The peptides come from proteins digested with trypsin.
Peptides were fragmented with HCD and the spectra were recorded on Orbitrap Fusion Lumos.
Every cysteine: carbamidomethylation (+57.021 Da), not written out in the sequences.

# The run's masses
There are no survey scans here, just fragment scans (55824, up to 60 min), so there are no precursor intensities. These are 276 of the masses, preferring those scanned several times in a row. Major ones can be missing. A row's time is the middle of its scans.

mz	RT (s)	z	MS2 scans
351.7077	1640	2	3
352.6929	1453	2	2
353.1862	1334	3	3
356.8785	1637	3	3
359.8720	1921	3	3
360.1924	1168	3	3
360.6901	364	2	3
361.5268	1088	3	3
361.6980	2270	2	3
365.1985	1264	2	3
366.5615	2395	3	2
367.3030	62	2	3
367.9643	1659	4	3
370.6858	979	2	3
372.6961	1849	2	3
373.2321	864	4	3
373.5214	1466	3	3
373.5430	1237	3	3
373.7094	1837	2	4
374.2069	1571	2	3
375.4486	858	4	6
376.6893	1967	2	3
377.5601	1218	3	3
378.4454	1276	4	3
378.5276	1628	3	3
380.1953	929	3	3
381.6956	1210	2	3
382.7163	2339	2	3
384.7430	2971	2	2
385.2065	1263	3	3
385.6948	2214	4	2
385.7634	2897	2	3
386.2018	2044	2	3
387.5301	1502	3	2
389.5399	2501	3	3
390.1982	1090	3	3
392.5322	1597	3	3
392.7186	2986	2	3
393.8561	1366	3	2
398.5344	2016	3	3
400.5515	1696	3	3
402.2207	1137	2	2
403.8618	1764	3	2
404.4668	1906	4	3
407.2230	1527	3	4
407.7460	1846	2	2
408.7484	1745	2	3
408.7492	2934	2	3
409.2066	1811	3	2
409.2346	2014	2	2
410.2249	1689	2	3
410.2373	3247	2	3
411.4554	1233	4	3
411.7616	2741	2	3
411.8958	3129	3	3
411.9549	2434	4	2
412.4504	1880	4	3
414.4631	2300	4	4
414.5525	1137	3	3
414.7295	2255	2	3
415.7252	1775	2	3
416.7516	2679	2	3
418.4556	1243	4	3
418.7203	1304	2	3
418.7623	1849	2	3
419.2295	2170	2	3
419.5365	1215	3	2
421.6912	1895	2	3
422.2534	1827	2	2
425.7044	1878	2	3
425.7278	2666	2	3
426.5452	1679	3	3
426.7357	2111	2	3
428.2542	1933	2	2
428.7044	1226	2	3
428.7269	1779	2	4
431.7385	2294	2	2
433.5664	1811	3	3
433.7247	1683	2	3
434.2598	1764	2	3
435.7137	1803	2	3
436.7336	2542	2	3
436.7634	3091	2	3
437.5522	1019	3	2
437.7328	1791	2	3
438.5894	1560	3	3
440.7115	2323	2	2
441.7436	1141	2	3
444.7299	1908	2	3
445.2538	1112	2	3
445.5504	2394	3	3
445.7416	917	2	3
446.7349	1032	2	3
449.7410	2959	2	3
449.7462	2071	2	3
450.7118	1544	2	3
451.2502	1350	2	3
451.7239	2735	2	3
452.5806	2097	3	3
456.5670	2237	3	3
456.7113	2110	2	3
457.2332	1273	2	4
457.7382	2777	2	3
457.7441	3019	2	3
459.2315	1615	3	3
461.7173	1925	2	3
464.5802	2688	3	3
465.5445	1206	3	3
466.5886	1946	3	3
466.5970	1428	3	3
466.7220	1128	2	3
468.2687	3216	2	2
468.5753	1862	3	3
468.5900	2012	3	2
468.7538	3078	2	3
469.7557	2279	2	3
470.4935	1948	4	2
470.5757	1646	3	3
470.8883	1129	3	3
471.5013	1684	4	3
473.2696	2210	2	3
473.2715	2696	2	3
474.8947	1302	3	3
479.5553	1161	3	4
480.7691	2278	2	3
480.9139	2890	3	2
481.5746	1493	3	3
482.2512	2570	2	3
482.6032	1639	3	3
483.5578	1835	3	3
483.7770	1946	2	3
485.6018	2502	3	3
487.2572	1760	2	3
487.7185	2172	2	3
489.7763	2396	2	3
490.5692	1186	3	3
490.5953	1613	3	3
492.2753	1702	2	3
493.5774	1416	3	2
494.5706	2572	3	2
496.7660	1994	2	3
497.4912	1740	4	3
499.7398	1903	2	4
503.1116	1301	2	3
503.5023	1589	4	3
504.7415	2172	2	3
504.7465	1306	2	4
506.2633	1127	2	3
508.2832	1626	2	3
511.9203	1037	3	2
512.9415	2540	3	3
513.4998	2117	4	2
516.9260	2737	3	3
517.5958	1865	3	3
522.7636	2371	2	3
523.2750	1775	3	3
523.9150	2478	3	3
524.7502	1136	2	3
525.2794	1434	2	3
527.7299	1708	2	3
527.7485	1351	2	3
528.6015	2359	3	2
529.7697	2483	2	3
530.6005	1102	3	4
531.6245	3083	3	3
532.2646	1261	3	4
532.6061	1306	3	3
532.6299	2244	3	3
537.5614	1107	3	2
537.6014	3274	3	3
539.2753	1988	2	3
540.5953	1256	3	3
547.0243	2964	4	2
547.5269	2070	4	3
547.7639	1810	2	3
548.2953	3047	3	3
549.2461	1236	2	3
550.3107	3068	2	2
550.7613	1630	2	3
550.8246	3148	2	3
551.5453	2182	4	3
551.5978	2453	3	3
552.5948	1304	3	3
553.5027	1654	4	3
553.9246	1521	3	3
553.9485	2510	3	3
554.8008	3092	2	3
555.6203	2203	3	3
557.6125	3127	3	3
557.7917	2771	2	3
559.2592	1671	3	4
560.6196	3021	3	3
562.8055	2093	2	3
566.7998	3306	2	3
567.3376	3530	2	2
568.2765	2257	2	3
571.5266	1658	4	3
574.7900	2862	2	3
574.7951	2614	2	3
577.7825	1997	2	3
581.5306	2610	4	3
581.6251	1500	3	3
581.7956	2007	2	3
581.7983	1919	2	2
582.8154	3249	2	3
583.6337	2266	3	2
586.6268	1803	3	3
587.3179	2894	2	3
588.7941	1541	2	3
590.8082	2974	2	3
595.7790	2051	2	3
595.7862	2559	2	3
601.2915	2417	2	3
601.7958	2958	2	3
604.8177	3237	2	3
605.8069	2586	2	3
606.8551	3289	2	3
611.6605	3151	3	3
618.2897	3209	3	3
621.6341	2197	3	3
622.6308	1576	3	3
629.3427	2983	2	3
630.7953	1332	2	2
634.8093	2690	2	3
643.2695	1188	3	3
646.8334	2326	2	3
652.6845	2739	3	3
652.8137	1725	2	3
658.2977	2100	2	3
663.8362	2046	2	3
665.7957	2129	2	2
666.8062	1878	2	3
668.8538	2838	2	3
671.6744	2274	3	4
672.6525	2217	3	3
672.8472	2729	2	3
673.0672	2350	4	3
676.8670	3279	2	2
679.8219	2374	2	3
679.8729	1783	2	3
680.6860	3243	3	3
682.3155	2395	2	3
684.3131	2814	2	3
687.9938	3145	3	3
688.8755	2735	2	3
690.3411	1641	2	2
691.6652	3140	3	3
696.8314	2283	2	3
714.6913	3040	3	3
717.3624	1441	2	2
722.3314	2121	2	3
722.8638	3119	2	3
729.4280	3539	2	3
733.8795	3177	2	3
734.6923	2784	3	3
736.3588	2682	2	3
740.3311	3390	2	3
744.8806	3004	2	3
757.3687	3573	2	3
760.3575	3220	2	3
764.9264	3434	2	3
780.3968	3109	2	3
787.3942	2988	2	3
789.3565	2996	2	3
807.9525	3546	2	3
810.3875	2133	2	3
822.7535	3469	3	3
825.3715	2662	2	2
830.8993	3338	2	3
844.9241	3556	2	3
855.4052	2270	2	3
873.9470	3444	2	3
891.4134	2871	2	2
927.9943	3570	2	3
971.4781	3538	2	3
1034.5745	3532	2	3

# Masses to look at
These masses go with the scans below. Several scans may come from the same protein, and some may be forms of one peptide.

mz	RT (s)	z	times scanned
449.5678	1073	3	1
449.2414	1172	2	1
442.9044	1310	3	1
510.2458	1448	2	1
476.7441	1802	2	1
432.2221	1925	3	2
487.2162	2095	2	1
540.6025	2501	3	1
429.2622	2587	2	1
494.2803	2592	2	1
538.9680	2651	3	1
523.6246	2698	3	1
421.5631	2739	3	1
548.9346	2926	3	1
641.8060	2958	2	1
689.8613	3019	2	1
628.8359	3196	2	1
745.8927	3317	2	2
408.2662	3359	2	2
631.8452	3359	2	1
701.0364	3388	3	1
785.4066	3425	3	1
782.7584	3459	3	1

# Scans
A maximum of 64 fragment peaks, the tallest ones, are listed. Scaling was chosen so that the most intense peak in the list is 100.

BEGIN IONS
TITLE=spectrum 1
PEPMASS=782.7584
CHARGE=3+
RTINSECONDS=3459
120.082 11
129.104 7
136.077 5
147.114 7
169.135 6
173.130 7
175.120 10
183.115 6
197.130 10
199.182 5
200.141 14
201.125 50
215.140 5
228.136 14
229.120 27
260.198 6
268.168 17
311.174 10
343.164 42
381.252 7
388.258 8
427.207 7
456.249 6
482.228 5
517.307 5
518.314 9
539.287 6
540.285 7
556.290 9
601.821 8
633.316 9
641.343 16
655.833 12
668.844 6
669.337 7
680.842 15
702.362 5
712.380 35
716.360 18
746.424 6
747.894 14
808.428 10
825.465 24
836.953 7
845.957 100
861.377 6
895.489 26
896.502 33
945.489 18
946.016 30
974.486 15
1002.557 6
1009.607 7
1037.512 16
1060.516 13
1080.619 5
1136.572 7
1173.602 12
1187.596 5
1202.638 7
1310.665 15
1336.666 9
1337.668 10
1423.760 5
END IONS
Matches:
1. DLNITVPVALHLDHGSFEGALK	0.99
Peak assignments:
* 120.08 = F immonium
* 129.10 = y1-H2O
* 147.11 = y1
* 169.14 = int. VP-CO
* 197.13 = int. VP
* 200.14 = int. LN-CO
* 201.13 = a2
* 215.14 = int. IT
* 228.14 = int. LN
* 229.12 = b2
* 260.20 = y2
* 268.17 = int. PVA
* 343.16 = b3
* 381.25 = int. PVAL
* 388.26 = y4
* 456.25 = b4
* 517.31 = y5
* 518.31 = int. PVALH
* 539.29 = b5-H2O
* 655.83 = y12++
* 712.38 = y13++
* 747.89 = y14++
* 808.43 = y8
* 836.95 = y16-H2O++
* 845.96 = y16++
* 895.49 = y17++
* 945.49 = y9
* 946.02 = y18++
* 1002.56 = y19++
* 1060.52 = y10
* 1173.60 = y11
* 1310.67 = y12
* 1423.76 = y13

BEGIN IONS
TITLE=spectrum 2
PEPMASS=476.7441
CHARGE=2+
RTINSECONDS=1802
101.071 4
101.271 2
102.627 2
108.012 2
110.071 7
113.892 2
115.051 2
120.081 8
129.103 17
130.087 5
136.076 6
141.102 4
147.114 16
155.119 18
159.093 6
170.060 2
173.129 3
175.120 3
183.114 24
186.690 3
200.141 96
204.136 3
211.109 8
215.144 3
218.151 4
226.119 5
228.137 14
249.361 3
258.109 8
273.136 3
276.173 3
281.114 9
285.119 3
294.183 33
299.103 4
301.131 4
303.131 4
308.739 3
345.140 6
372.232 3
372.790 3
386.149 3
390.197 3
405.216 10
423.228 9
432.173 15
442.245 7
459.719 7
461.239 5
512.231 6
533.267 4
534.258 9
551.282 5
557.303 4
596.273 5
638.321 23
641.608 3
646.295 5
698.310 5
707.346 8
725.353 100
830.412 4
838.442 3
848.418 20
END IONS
Matches:
1. NLSSQEFK	0.99
Peak assignments:
* 101.07 = Q immonium
* 120.08 = F immonium
* 129.10 = y1-H2O
* 130.09 = y1-NH3
* 147.11 = y1
* 200.14 = a2
* 211.11 = b2-NH3
* 228.14 = b2
* 258.11 = int. QE
* 276.17 = y2-H2O
* 285.12 = int. SSQ-H2O
* 294.18 = y2
* 303.13 = int. SSQ
* 405.22 = y3-H2O
* 423.23 = y3
* 534.26 = y4-NH3
* 551.28 = y4
* 638.32 = y5
* 707.35 = y6-H2O
* 725.35 = y6
* 838.44 = y7

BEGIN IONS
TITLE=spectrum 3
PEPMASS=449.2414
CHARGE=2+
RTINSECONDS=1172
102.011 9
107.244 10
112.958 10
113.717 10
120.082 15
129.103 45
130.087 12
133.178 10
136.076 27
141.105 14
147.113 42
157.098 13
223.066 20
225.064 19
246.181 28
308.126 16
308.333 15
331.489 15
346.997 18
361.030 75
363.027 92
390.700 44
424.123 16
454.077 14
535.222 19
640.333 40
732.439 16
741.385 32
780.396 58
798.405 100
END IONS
Matches:
1. VGTSGSYVK	0.99
Peak assignments:
* 129.10 = a2
* 130.09 = y1-NH3
* 136.08 = Y immonium
* 147.11 = y1
* 157.10 = b2
* 246.18 = y2
* 308.13 = int. GSY
* 390.70 = y8-H2O++
* 640.33 = y6
* 741.39 = y7
* 780.40 = y8-H2O
* 798.41 = y8

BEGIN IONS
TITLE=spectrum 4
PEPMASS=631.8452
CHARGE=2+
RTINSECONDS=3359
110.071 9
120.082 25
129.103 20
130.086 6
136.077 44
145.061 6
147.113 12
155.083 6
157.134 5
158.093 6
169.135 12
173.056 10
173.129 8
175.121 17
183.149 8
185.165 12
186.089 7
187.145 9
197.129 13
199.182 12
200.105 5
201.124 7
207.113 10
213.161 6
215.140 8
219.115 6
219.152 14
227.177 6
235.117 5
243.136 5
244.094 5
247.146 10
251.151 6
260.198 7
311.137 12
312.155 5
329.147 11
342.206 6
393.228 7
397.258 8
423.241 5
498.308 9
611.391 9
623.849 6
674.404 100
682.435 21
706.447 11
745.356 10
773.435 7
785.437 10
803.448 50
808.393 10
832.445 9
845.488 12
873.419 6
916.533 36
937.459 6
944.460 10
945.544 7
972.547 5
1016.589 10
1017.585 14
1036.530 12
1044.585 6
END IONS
Matches:
1. SGTTLEPAIAFR	0.99
Peak assignments:
* 120.08 = F immonium
* 145.06 = b2
* 158.09 = y1-NH3
* 175.12 = y1
* 329.15 = b4-H2O
* 393.23 = y3
* 674.40 = y6
* 785.44 = y7-H2O
* 803.45 = y7
* 916.53 = y8
* 1017.59 = y9

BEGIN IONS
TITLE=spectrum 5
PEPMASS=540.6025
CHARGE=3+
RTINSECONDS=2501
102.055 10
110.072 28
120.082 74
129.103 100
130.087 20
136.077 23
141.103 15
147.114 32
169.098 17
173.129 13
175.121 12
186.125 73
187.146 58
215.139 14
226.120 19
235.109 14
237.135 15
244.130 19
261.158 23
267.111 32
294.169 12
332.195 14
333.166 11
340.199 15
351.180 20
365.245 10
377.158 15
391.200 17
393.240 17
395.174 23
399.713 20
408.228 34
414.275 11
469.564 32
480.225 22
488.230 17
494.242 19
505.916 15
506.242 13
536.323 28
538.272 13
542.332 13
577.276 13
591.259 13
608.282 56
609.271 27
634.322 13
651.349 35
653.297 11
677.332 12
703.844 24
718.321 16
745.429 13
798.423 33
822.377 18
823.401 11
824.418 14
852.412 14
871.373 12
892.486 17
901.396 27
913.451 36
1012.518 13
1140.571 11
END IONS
Matches:
1. NVHEQVDFDKFNK	0.99
Peak assignments:
* 102.06 = E immonium
* 110.07 = H immonium
* 120.08 = F immonium
* 129.10 = y1-H2O
* 130.09 = y1-NH3
* 147.11 = y1
* 186.13 = a2
* 237.14 = int. VH
* 244.13 = y2-NH3
* 261.16 = y2
* 267.11 = int. HE
* 333.17 = b3-H2O
* 351.18 = b3
* 391.20 = y3-NH3
* 399.71 = y6++
* 408.23 = y3
* 469.56 = y11+++
* 480.23 = b4
* 494.24 = int. VHEQ
* 536.32 = y4
* 538.27 = int. FDKF
* 591.26 = b5-NH3
* 608.28 = b5
* 634.32 = y5-NH3
* 651.35 = y5
* 703.84 = y11++
* 798.42 = y6
* 822.38 = b7
* 913.45 = y7
* 1012.52 = y8
* 1140.57 = y9

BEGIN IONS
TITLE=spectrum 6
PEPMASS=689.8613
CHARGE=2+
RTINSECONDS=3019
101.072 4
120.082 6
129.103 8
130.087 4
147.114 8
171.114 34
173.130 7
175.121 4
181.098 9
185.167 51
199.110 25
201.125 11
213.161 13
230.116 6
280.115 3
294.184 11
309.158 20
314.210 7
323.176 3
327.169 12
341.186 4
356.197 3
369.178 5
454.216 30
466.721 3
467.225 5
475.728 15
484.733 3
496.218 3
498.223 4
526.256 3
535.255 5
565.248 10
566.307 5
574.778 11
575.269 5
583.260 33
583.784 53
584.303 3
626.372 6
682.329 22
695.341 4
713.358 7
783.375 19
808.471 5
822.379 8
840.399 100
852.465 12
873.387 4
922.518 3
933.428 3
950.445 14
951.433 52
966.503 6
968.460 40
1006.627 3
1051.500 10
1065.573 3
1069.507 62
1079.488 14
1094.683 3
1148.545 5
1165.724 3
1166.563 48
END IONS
Matches:
1. LVPTQGTVECFK	0.99
Peak assignments:
* 101.07 = Q immonium
* 120.08 = F immonium
* 129.10 = y1-H2O
* 130.09 = y1-NH3
* 147.11 = y1
* 171.11 = int. PT-CO
* 173.13 = int. TV-CO
* 181.10 = int. PT-H2O
* 185.17 = a2
* 199.11 = int. PT
* 201.13 = int. TV
* 213.16 = b2
* 230.12 = int. TQ
* 294.18 = y2
* 309.16 = int. PTQ-H2O
* 327.17 = int. PTQ
* 454.22 = y3
* 475.73 = y8-H2O++
* 484.73 = y8++
* 526.26 = y9-H2O++
* 535.26 = y9++
* 565.25 = y4-H2O
* 574.78 = y10-H2O++
* 575.27 = y10-NH3++
* 583.26 = y4
* 583.78 = y10++
* 682.33 = y5
* 783.38 = y6
* 840.40 = y7
* 950.45 = y8-H2O
* 951.43 = y8-NH3
* 968.46 = y8
* 1051.50 = y9-H2O
* 1069.51 = y9
* 1148.55 = y10-H2O
* 1166.56 = y10

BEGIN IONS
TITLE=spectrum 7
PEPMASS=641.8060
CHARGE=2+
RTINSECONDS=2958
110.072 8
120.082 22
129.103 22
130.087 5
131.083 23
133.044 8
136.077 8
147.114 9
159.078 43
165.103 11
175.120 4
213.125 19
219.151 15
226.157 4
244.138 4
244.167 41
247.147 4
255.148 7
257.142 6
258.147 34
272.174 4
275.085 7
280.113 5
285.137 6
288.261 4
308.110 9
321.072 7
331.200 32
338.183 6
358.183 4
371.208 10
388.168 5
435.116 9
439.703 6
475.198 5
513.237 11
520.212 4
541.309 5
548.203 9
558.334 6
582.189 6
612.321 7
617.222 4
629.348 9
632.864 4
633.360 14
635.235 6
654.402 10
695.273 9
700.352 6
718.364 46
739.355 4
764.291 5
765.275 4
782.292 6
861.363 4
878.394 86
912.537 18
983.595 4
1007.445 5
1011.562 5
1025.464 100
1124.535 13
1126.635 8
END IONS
Matches:
1. SAVFCCNLSPK	0.99
Peak assignments:
* 120.08 = F immonium
* 129.10 = y1-H2O
* 130.09 = y1-NH3
* 131.08 = a2
* 133.04 = C(cam) immonium
* 147.11 = y1
* 159.08 = b2
* 219.15 = int. VF-CO
* 226.16 = y2-H2O
* 244.17 = y2
* 247.15 = int. VF
* 258.15 = b3
* 275.09 = int. CN
* 280.11 = int. FC-CO
* 308.11 = int. FC
* 321.07 = int. CC
* 331.20 = y3
* 388.17 = int. CNL
* 435.12 = int. CCN
* 439.70 = y7++
* 513.24 = y8++
* 541.31 = y5-NH3
* 548.20 = int. CCNL
* 558.33 = y5
* 582.19 = int. FCCN
* 700.35 = y6-H2O
* 718.36 = y6
* 861.36 = y7-NH3
* 878.39 = y7
* 1007.45 = y8-H2O
* 1025.46 = y8
* 1124.54 = y9

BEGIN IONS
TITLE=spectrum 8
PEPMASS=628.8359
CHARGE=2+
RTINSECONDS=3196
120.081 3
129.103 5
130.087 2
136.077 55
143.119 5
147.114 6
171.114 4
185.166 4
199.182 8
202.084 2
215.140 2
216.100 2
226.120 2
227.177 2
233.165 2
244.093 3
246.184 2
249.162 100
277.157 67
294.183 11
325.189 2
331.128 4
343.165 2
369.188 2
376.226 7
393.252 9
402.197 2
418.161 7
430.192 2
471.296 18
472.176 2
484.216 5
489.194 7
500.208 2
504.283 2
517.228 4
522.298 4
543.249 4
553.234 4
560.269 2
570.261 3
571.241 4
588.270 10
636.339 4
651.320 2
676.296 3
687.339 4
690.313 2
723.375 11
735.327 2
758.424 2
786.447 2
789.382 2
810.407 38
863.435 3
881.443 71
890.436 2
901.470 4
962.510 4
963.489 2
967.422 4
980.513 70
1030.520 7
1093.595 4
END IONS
Matches:
1. YLVASSNEVFK	0.99
Peak assignments:
* 120.08 = F immonium
* 129.10 = y1-H2O
* 130.09 = y1-NH3
* 136.08 = Y immonium
* 143.12 = int. VA-CO
* 147.11 = y1
* 171.11 = int. VA
* 202.08 = int. SN
* 216.10 = int. NE-CO
* 244.09 = int. NE
* 249.16 = a2
* 277.16 = b2
* 294.18 = y2
* 331.13 = int. SNE
* 343.17 = int. NEV
* 376.23 = b3
* 393.25 = y3
* 418.16 = int. SSNE
* 504.28 = y4-H2O
* 522.30 = y4
* 636.34 = y5
* 723.38 = y6
* 810.41 = y7
* 863.44 = y8-H2O
* 881.44 = y8
* 962.51 = y9-H2O
* 963.49 = b9
* 980.51 = y9
* 1093.60 = y10

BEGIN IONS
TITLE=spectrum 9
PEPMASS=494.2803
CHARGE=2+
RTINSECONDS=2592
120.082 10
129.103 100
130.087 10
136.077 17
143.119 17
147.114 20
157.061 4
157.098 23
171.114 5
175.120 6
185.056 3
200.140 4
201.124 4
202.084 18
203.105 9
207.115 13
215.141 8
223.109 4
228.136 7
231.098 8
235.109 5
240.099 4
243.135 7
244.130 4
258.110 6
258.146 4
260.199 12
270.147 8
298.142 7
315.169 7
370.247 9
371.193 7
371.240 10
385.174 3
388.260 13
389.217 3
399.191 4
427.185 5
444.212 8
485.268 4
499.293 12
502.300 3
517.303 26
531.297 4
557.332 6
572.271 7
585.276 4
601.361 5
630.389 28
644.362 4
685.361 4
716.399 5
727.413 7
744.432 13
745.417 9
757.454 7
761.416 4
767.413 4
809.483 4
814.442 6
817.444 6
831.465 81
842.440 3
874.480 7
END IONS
Matches:
1. GVSNLEQLK	0.99
Peak assignments:
* 129.10 = a2
* 130.09 = y1-NH3
* 147.11 = y1
* 157.10 = b2
* 200.14 = int. NL-CO
* 202.08 = int. SN
* 215.14 = int. LE-CO
* 228.14 = int. NL
* 240.10 = int. EQ-H2O
* 243.14 = int. LE
* 244.13 = b3
* 258.11 = int. EQ
* 260.20 = y2
* 315.17 = int. SNL
* 370.25 = y3-H2O
* 371.19 = int. LEQ
* 388.26 = y3
* 444.21 = int. SNLE
* 499.29 = y4-H2O
* 517.30 = y4
* 630.39 = y5
* 744.43 = y6
* 814.44 = y7-NH3
* 831.47 = y7

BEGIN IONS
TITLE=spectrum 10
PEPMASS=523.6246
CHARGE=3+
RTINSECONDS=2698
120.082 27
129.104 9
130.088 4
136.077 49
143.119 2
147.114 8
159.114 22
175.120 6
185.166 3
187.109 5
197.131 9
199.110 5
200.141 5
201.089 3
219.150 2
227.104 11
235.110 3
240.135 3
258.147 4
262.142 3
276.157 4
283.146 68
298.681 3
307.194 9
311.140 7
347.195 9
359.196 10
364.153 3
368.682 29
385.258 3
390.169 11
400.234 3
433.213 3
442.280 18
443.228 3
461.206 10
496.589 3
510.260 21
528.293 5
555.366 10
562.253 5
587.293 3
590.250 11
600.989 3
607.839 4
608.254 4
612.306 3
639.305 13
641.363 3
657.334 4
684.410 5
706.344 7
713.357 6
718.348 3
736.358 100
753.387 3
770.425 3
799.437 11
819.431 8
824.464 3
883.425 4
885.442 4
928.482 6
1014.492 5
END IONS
Matches:
1. RKDQIEDEIGPLR	0.90
Peak assignments:
* 175.12 = y1
* 385.26 = y3
* 400.23 = b3
* 442.28 = y4
* 443.23 = b7++
* 528.29 = b4
* 555.37 = y5
* 684.41 = y6
* 770.43 = b6
* 799.44 = y7
* 885.44 = b7
* 928.48 = y8
* 1014.49 = b8
Probable co-eluting peptide: YFPEYAEK (2+), giving y1 147.11, y2 276.16, b2 311.14, y3 347.20, y4 510.26, y5 639.31, y6 736.36, y7 883.43

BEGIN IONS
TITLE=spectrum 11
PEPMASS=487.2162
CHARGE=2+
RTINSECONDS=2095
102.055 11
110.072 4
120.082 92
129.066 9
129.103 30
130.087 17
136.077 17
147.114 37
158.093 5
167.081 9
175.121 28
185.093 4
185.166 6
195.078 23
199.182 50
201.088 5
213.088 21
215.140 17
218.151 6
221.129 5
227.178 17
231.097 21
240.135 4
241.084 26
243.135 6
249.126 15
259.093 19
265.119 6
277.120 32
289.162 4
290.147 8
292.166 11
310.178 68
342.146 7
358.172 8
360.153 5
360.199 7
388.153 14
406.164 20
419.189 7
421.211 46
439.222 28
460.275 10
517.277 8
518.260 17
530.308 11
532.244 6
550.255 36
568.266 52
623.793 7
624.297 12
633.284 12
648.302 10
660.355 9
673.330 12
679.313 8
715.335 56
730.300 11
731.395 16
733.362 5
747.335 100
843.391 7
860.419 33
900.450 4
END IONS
Matches:
1. EEFEEYK	0.99
Peak assignments:
* 102.06 = a1
* 120.08 = F immonium
* 129.10 = y1-H2O
* 130.09 = y1-NH3
* 136.08 = Y immonium
* 147.11 = y1
* 231.10 = a2
* 241.08 = b2-H2O
* 249.13 = int. EF-CO
* 259.09 = b2
* 277.12 = int. EF
* 292.17 = y2-H2O
* 310.18 = y2
* 358.17 = y5++
* 388.15 = b3-H2O
* 406.16 = b3
* 421.21 = y3-H2O
* 439.22 = y3
* 550.26 = y4-H2O
* 568.27 = y4
* 715.34 = y5

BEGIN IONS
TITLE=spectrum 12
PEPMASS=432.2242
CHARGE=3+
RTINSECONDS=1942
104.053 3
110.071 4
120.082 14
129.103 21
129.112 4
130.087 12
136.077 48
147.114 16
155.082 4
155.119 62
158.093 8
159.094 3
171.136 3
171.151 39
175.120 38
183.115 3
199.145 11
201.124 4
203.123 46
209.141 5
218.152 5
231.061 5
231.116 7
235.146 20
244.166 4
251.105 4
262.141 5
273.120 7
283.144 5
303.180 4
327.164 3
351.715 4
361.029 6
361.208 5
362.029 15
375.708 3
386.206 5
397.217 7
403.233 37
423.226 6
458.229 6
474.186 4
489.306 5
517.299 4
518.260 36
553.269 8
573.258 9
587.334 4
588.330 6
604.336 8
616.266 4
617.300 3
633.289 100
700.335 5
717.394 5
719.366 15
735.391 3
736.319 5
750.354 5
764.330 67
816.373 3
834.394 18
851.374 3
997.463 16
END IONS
Matches:
1. VVVYDN(+0.98)DKVDK	0.99
Peak assignments:
* 129.10 = y1-H2O
* 130.09 = y1-NH3
* 136.08 = Y immonium
* 147.11 = y1
* 171.15 = a2
* 199.15 = b2
* 262.14 = y2
* 361.21 = y3
* 458.23 = int. N(+0.98)DKV
* 474.19 = int. DN(+0.98)DK
* 489.31 = y4
* 604.34 = y5
* 719.37 = y6
* 816.37 = y7-H2O
* 834.39 = y7
* 997.46 = y8

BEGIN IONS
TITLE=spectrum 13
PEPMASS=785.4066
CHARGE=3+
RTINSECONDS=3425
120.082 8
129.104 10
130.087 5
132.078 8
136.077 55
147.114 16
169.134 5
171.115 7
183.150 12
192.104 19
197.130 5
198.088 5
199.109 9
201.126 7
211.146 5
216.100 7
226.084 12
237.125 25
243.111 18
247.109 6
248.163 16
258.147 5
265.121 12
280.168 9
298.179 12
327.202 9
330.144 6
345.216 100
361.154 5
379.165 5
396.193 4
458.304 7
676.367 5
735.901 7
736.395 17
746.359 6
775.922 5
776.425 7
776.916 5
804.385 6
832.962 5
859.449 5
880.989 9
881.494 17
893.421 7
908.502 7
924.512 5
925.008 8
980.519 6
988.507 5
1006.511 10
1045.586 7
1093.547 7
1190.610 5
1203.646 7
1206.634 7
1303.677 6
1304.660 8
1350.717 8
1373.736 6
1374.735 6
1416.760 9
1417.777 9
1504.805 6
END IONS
Matches:
1. YTNQSPISIFGTHSSYLIPTK	0.90
Peak assignments:
* 120.08 = F immonium
* 129.10 = y1-H2O
* 130.09 = y1-NH3
* 136.08 = Y immonium
* 147.11 = y1
* 171.12 = int. PT-CO
* 183.15 = int. PI-CO
* 198.09 = int. TN-H2O
* 199.11 = int. PT
* 201.13 = int. IS
* 211.15 = int. PI
* 216.10 = int. TN
* 237.13 = a2
* 243.11 = int. NQ
* 247.11 = b2-H2O
* 248.16 = y2
* 265.12 = b2
* 280.17 = int. SPI-H2O
* 298.18 = int. SPI
* 327.20 = y3-H2O
* 330.14 = int. NQS
* 345.22 = y3
* 361.15 = b3-H2O
* 379.17 = b3
* 458.30 = y4
* 775.92 = y14++
* 776.43 = y14++ iso1
* 880.99 = y16++
* 881.49 = y16++ iso1
* 924.51 = y17++
* 925.01 = y17++ iso1
* 1045.59 = y9
* 1203.65 = y11
* 1350.72 = y12

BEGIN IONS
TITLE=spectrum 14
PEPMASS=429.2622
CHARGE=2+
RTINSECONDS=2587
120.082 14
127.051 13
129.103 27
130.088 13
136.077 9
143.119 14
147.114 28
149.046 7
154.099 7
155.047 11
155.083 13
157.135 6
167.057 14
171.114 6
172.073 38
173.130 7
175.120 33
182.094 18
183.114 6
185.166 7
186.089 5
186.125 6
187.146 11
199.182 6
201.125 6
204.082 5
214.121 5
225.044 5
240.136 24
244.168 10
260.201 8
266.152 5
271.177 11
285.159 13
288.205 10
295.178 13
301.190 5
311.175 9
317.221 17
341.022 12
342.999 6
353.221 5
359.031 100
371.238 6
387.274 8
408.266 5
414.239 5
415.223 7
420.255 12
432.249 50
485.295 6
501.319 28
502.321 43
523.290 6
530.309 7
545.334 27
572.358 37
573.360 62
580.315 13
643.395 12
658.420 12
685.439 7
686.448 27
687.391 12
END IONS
Matches:
1. QAIIN(+0.98)GIK	0.99
Peak assignments:
* 129.10 = y1-H2O
* 130.09 = y1-NH3
* 147.11 = y1
* 182.09 = b2-H2O
* 260.20 = y2
* 295.18 = b3-H2O
* 317.22 = y3
* 408.27 = b4-H2O
* 414.24 = y4-H2O
* 415.22 = y4-NH3
* 420.26 = p-H2O++
* 432.25 = y4
* 523.29 = b5-H2O
* 545.33 = y5
* 580.32 = b6-H2O
* 658.42 = y6

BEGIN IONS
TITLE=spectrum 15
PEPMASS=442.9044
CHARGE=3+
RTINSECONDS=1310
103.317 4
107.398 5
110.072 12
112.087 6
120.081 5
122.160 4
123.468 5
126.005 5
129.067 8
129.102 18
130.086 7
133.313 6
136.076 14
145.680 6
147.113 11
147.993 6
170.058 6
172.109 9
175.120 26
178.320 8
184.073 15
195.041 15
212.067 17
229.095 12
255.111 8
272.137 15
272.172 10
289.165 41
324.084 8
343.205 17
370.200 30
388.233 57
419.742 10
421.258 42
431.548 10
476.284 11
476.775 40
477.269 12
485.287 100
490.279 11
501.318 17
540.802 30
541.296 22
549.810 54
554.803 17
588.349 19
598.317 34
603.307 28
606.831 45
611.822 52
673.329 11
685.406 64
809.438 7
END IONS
Matches:
1. NNEQRPSLVNR	0.99
Peak assignments:
* 112.09 = R-NH3 immonium
* 175.12 = y1
* 212.07 = b2-NH3
* 229.10 = b2
* 272.14 = y2-NH3
* 289.17 = y2
* 343.21 = y6++
* 388.23 = y3
* 421.26 = y7++
* 476.28 = y8-H2O++
* 476.78 = y8-NH3++
* 485.29 = y8++
* 501.32 = y4
* 540.80 = y9-H2O++
* 541.30 = y9-NH3++
* 549.81 = y9++
* 588.35 = y5
* 598.32 = y10-NH3++
* 606.83 = y10++
* 685.41 = y6

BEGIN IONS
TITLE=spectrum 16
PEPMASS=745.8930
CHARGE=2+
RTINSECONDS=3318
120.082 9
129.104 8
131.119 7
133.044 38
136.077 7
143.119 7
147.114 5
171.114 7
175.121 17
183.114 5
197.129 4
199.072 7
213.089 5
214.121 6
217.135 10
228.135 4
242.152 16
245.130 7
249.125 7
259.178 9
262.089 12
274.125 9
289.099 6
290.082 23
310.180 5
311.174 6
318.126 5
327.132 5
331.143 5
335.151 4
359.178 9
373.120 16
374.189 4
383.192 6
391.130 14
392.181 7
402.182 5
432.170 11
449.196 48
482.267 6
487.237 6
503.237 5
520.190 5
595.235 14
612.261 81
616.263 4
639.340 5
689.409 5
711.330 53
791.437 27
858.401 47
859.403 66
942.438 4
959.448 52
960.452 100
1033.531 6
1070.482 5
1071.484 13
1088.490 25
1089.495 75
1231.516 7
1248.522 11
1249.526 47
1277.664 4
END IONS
Matches:
1. VNPFNQPGVEVYK	0.90
Peak assignments:
* 120.08 = F immonium
* 129.10 = y1-H2O
* 136.08 = Y immonium
* 147.11 = y1
* 214.12 = b2
* 310.18 = y2
* 311.17 = b3
* 639.34 = y11++
* 791.44 = y7
* 1033.53 = y9
* 1277.66 = y11

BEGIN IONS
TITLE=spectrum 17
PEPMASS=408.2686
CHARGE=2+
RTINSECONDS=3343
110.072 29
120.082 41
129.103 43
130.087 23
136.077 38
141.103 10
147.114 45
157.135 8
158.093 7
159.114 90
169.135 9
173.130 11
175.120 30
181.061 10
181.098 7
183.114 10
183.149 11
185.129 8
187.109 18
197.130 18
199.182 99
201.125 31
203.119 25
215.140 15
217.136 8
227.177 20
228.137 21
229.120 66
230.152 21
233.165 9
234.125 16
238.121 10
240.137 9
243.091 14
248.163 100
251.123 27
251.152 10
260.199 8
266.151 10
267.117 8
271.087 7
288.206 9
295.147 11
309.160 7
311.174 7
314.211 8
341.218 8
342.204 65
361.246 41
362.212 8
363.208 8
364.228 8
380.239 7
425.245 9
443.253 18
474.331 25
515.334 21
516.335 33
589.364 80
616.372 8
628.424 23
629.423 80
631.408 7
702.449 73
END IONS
Matches:
1. IIDLLTK	0.60
2. IIDILTK	0.35
The sequence fits with Ile and with Leu.
Protein: Annexin A1 (ANXA1, P04083)
Peak assignments, assuming the first:
* 129.10 = y1-H2O
* 130.09 = y1-NH3
* 147.11 = y1
* 199.18 = a2
* 227.18 = b2
* 230.15 = y2-H2O
* 248.16 = y2
* 314.21 = a3
* 342.20 = b3
* 361.25 = y3
* 443.25 = int. DLLT
* 474.33 = y4
* 589.36 = y5
* 702.45 = y6

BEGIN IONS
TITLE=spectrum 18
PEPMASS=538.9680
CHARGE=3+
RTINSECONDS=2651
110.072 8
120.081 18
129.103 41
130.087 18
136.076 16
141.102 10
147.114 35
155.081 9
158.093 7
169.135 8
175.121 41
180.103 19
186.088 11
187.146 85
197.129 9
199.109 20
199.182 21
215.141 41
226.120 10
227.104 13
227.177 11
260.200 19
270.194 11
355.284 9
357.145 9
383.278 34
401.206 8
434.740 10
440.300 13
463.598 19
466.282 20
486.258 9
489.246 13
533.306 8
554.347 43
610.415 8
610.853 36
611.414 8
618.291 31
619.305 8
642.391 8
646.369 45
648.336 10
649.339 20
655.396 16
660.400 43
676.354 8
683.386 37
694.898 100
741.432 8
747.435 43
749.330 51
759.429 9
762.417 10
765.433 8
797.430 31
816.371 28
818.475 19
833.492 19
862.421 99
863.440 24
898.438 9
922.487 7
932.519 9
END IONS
Matches:
1. (+27.99)-KIIGNENASGTEILK	0.65
2. something unlisted	0.35
Peak assignments:
* 129.10 = a1
* 130.09 = y1-NH3
* 147.11 = y1
* 187.15 = y3++
* 260.20 = y2
* 401.21 = int. GTEI
* 434.74 = b8++
* 440.30 = b4
* 554.35 = b5
* 642.39 = y6-H2O
* 660.40 = y6
* 683.39 = b6
* 747.44 = y7
* 797.43 = b7
* 818.48 = y8
* 932.52 = y9

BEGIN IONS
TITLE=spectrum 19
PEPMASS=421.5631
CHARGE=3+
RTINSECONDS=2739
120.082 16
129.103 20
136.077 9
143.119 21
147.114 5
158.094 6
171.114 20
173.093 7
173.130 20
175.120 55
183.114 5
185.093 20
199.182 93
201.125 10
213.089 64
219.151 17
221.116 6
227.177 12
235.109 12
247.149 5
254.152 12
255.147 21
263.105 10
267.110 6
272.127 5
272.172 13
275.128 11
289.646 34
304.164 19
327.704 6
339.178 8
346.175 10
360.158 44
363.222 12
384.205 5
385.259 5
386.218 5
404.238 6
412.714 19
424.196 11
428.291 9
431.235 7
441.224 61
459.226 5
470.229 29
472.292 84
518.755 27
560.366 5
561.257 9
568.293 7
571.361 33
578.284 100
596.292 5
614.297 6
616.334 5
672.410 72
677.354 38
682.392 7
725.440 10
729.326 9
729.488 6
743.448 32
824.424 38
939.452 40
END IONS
Matches:
1. LLPDFVHHER	0.99
Peak assignments:
* 120.08 = F immonium
* 158.09 = y1-NH3
* 175.12 = y1
* 185.09 = int. PD-CO
* 199.18 = a2
* 213.09 = int. PD
* 221.12 = y3++
* 227.18 = b2
* 235.11 = int. DF-CO
* 263.11 = int. DF
* 267.11 = int. HE
* 275.13 = int. HH
* 289.65 = y4++
* 304.16 = y2
* 339.18 = y5++
* 346.18 = y8+++
* 360.16 = int. PDF
* 384.21 = int. FVH
* 412.71 = y6++
* 424.20 = y3-NH3
* 441.22 = y3
* 459.23 = int. PDFV
* 470.23 = y7++
* 518.76 = y8++
* 561.26 = y4-NH3
* 578.28 = y4
* 596.29 = int. PDFVH
* 677.35 = y5
* 824.42 = y6
* 939.45 = y7

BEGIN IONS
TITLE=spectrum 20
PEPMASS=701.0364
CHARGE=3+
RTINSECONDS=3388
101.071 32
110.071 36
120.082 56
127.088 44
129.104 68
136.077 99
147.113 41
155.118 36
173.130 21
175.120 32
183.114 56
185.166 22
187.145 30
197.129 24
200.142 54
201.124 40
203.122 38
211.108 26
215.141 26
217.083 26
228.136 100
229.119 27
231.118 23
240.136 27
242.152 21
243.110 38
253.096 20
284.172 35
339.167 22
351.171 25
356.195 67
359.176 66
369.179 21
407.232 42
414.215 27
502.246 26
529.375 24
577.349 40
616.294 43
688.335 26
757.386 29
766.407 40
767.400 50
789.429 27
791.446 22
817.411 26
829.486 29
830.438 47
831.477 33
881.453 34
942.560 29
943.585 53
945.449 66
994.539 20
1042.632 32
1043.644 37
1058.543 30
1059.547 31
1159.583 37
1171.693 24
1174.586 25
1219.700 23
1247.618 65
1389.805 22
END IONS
Matches:
1. LNQIGSLSETLDTINM(+15.99)AHK	0.90
Peak assignments:
* 101.07 = Q immonium
* 110.07 = H immonium
* 129.10 = y1-H2O
* 147.11 = y1
* 200.14 = a2
* 211.11 = b2-NH3
* 228.14 = b2
* 243.11 = y4-NH3++
* 284.17 = y2
* 339.17 = b3-NH3
* 356.20 = b3
* 502.25 = y4
* 616.29 = y5
* 688.34 = y12++
* 830.44 = y7
* 881.45 = y8-CH4SO
* 945.45 = y8
* 994.54 = y9-CH4SO
* 1058.54 = y9
* 1059.55 = y9 iso1
* 1159.58 = y10

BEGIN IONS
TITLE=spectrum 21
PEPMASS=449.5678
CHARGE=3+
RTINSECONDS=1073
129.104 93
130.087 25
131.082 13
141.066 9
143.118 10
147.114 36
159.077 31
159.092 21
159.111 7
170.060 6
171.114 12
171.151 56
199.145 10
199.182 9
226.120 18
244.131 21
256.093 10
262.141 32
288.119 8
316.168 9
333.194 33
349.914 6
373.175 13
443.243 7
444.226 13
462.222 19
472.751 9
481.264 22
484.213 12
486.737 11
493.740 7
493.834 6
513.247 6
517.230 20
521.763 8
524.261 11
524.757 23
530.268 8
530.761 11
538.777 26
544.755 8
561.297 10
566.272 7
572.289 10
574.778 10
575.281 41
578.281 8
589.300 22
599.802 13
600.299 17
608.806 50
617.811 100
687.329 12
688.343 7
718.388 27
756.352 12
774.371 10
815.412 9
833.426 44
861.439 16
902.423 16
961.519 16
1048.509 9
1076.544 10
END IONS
Matches:
1. VVTGEGDKVAEDK	0.99
Peak assignments:
* 129.10 = y1-H2O
* 130.09 = y1-NH3
* 147.11 = y1
* 171.15 = a2
* 199.15 = b2
* 244.13 = y2-H2O
* 262.14 = y2
* 288.12 = int. TGE
* 373.18 = y3-H2O
* 443.24 = b9++
* 462.22 = y4
* 486.74 = y9-H2O++
* 524.26 = y10++
* 561.30 = y5
* 566.27 = y11-NH3++
* 574.78 = y11++
* 861.44 = y8

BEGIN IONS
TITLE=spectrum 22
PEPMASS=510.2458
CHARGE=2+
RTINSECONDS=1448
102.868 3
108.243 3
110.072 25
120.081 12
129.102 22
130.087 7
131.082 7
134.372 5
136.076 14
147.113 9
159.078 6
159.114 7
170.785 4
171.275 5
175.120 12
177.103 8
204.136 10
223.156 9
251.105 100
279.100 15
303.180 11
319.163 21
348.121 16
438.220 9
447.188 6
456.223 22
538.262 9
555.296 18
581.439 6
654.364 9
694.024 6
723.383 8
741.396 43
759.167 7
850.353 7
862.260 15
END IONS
Matches:
1. DYSVVHN(+0.98)GK	0.99
Peak assignments:
* 110.07 = H immonium
* 129.10 = y1-H2O
* 130.09 = y1-NH3
* 136.08 = Y immonium
* 147.11 = y1
* 204.14 = y2
* 251.11 = a2
* 279.10 = b2
* 319.16 = y3
* 348.12 = b3-H2O
* 447.19 = b4-H2O
* 456.22 = y4
* 538.26 = y5-NH3
* 555.30 = y5
* 654.36 = y6
* 723.38 = y7-H2O
* 741.40 = y7

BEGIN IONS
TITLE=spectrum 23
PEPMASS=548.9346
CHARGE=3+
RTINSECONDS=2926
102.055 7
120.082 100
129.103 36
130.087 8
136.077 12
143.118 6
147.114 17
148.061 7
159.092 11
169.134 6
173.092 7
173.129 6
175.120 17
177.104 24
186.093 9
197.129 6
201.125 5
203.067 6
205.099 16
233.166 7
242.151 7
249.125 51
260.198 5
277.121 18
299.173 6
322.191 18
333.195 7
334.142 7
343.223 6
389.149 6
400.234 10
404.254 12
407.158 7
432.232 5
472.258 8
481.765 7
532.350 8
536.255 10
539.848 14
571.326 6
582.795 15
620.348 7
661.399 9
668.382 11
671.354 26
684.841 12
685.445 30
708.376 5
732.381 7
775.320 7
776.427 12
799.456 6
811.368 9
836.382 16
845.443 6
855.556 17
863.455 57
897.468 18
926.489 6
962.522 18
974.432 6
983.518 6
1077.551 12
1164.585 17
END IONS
Matches:
1. FEGFSDVSDEKGSIK	0.99
Peak assignments:
* 102.06 = E immonium
* 120.08 = F immonium
* 129.10 = y1-H2O
* 130.09 = y1-NH3
* 147.11 = y1
* 173.13 = int. SI-CO
* 177.10 = int. GF-CO
* 201.13 = int. SI
* 203.07 = int. SD
* 205.10 = int. GF
* 249.13 = a2
* 260.20 = y2
* 277.12 = b2
* 322.19 = y6-H2O++
* 334.14 = b3
* 404.25 = y4
* 407.16 = int. GFSD
* 432.23 = y8++
* 481.77 = y9++
* 532.35 = y5
* 582.80 = y11++
* 661.40 = y6
* 684.84 = y13++
* 776.43 = y7
* 845.44 = y8-H2O
* 863.46 = y8
* 962.52 = y9
* 1077.55 = y10
* 1164.59 = y11

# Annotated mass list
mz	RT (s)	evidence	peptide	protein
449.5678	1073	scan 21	VVTGEGDKVAEDK	-
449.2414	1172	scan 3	VGTSGSYVK	-
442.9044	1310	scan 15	NNEQRPSLVNR	-
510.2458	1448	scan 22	DYSVVHN(+0.98)GK	-
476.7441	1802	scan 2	NLSSQEFK	-
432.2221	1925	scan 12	VVVYDN(+0.98)DKVDK	-
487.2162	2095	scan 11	EEFEEYK	-
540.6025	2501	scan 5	NVHEQVDFDKFNK	-
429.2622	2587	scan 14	QAIIN(+0.98)GIK	-
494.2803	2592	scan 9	GVSNLEQLK	-
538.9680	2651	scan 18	(+27.99)-KIIGNENASGTEILK (uncertain)	-
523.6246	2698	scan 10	RKDQIEDEIGPLR	-
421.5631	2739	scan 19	LLPDFVHHER	-
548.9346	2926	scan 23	FEGFSDVSDEKGSIK	-
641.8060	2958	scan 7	SAVFCCNLSPK	-
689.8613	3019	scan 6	LVPTQGTVECFK	-
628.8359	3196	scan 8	YLVASSNEVFK	-
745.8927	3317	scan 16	VNPFNQPGVEVYK	-
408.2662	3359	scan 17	IIDLLTK (I or L uncertain)	ANXA1
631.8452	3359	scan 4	SGTTLEPAIAFR	-
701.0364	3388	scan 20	LNQIGSLSETLDTINM(+15.99)AHK	-
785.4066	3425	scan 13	YTNQSPISIFGTHSSYLIPTK	-
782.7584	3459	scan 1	DLNITVPVALHLDHGSFEGALK	-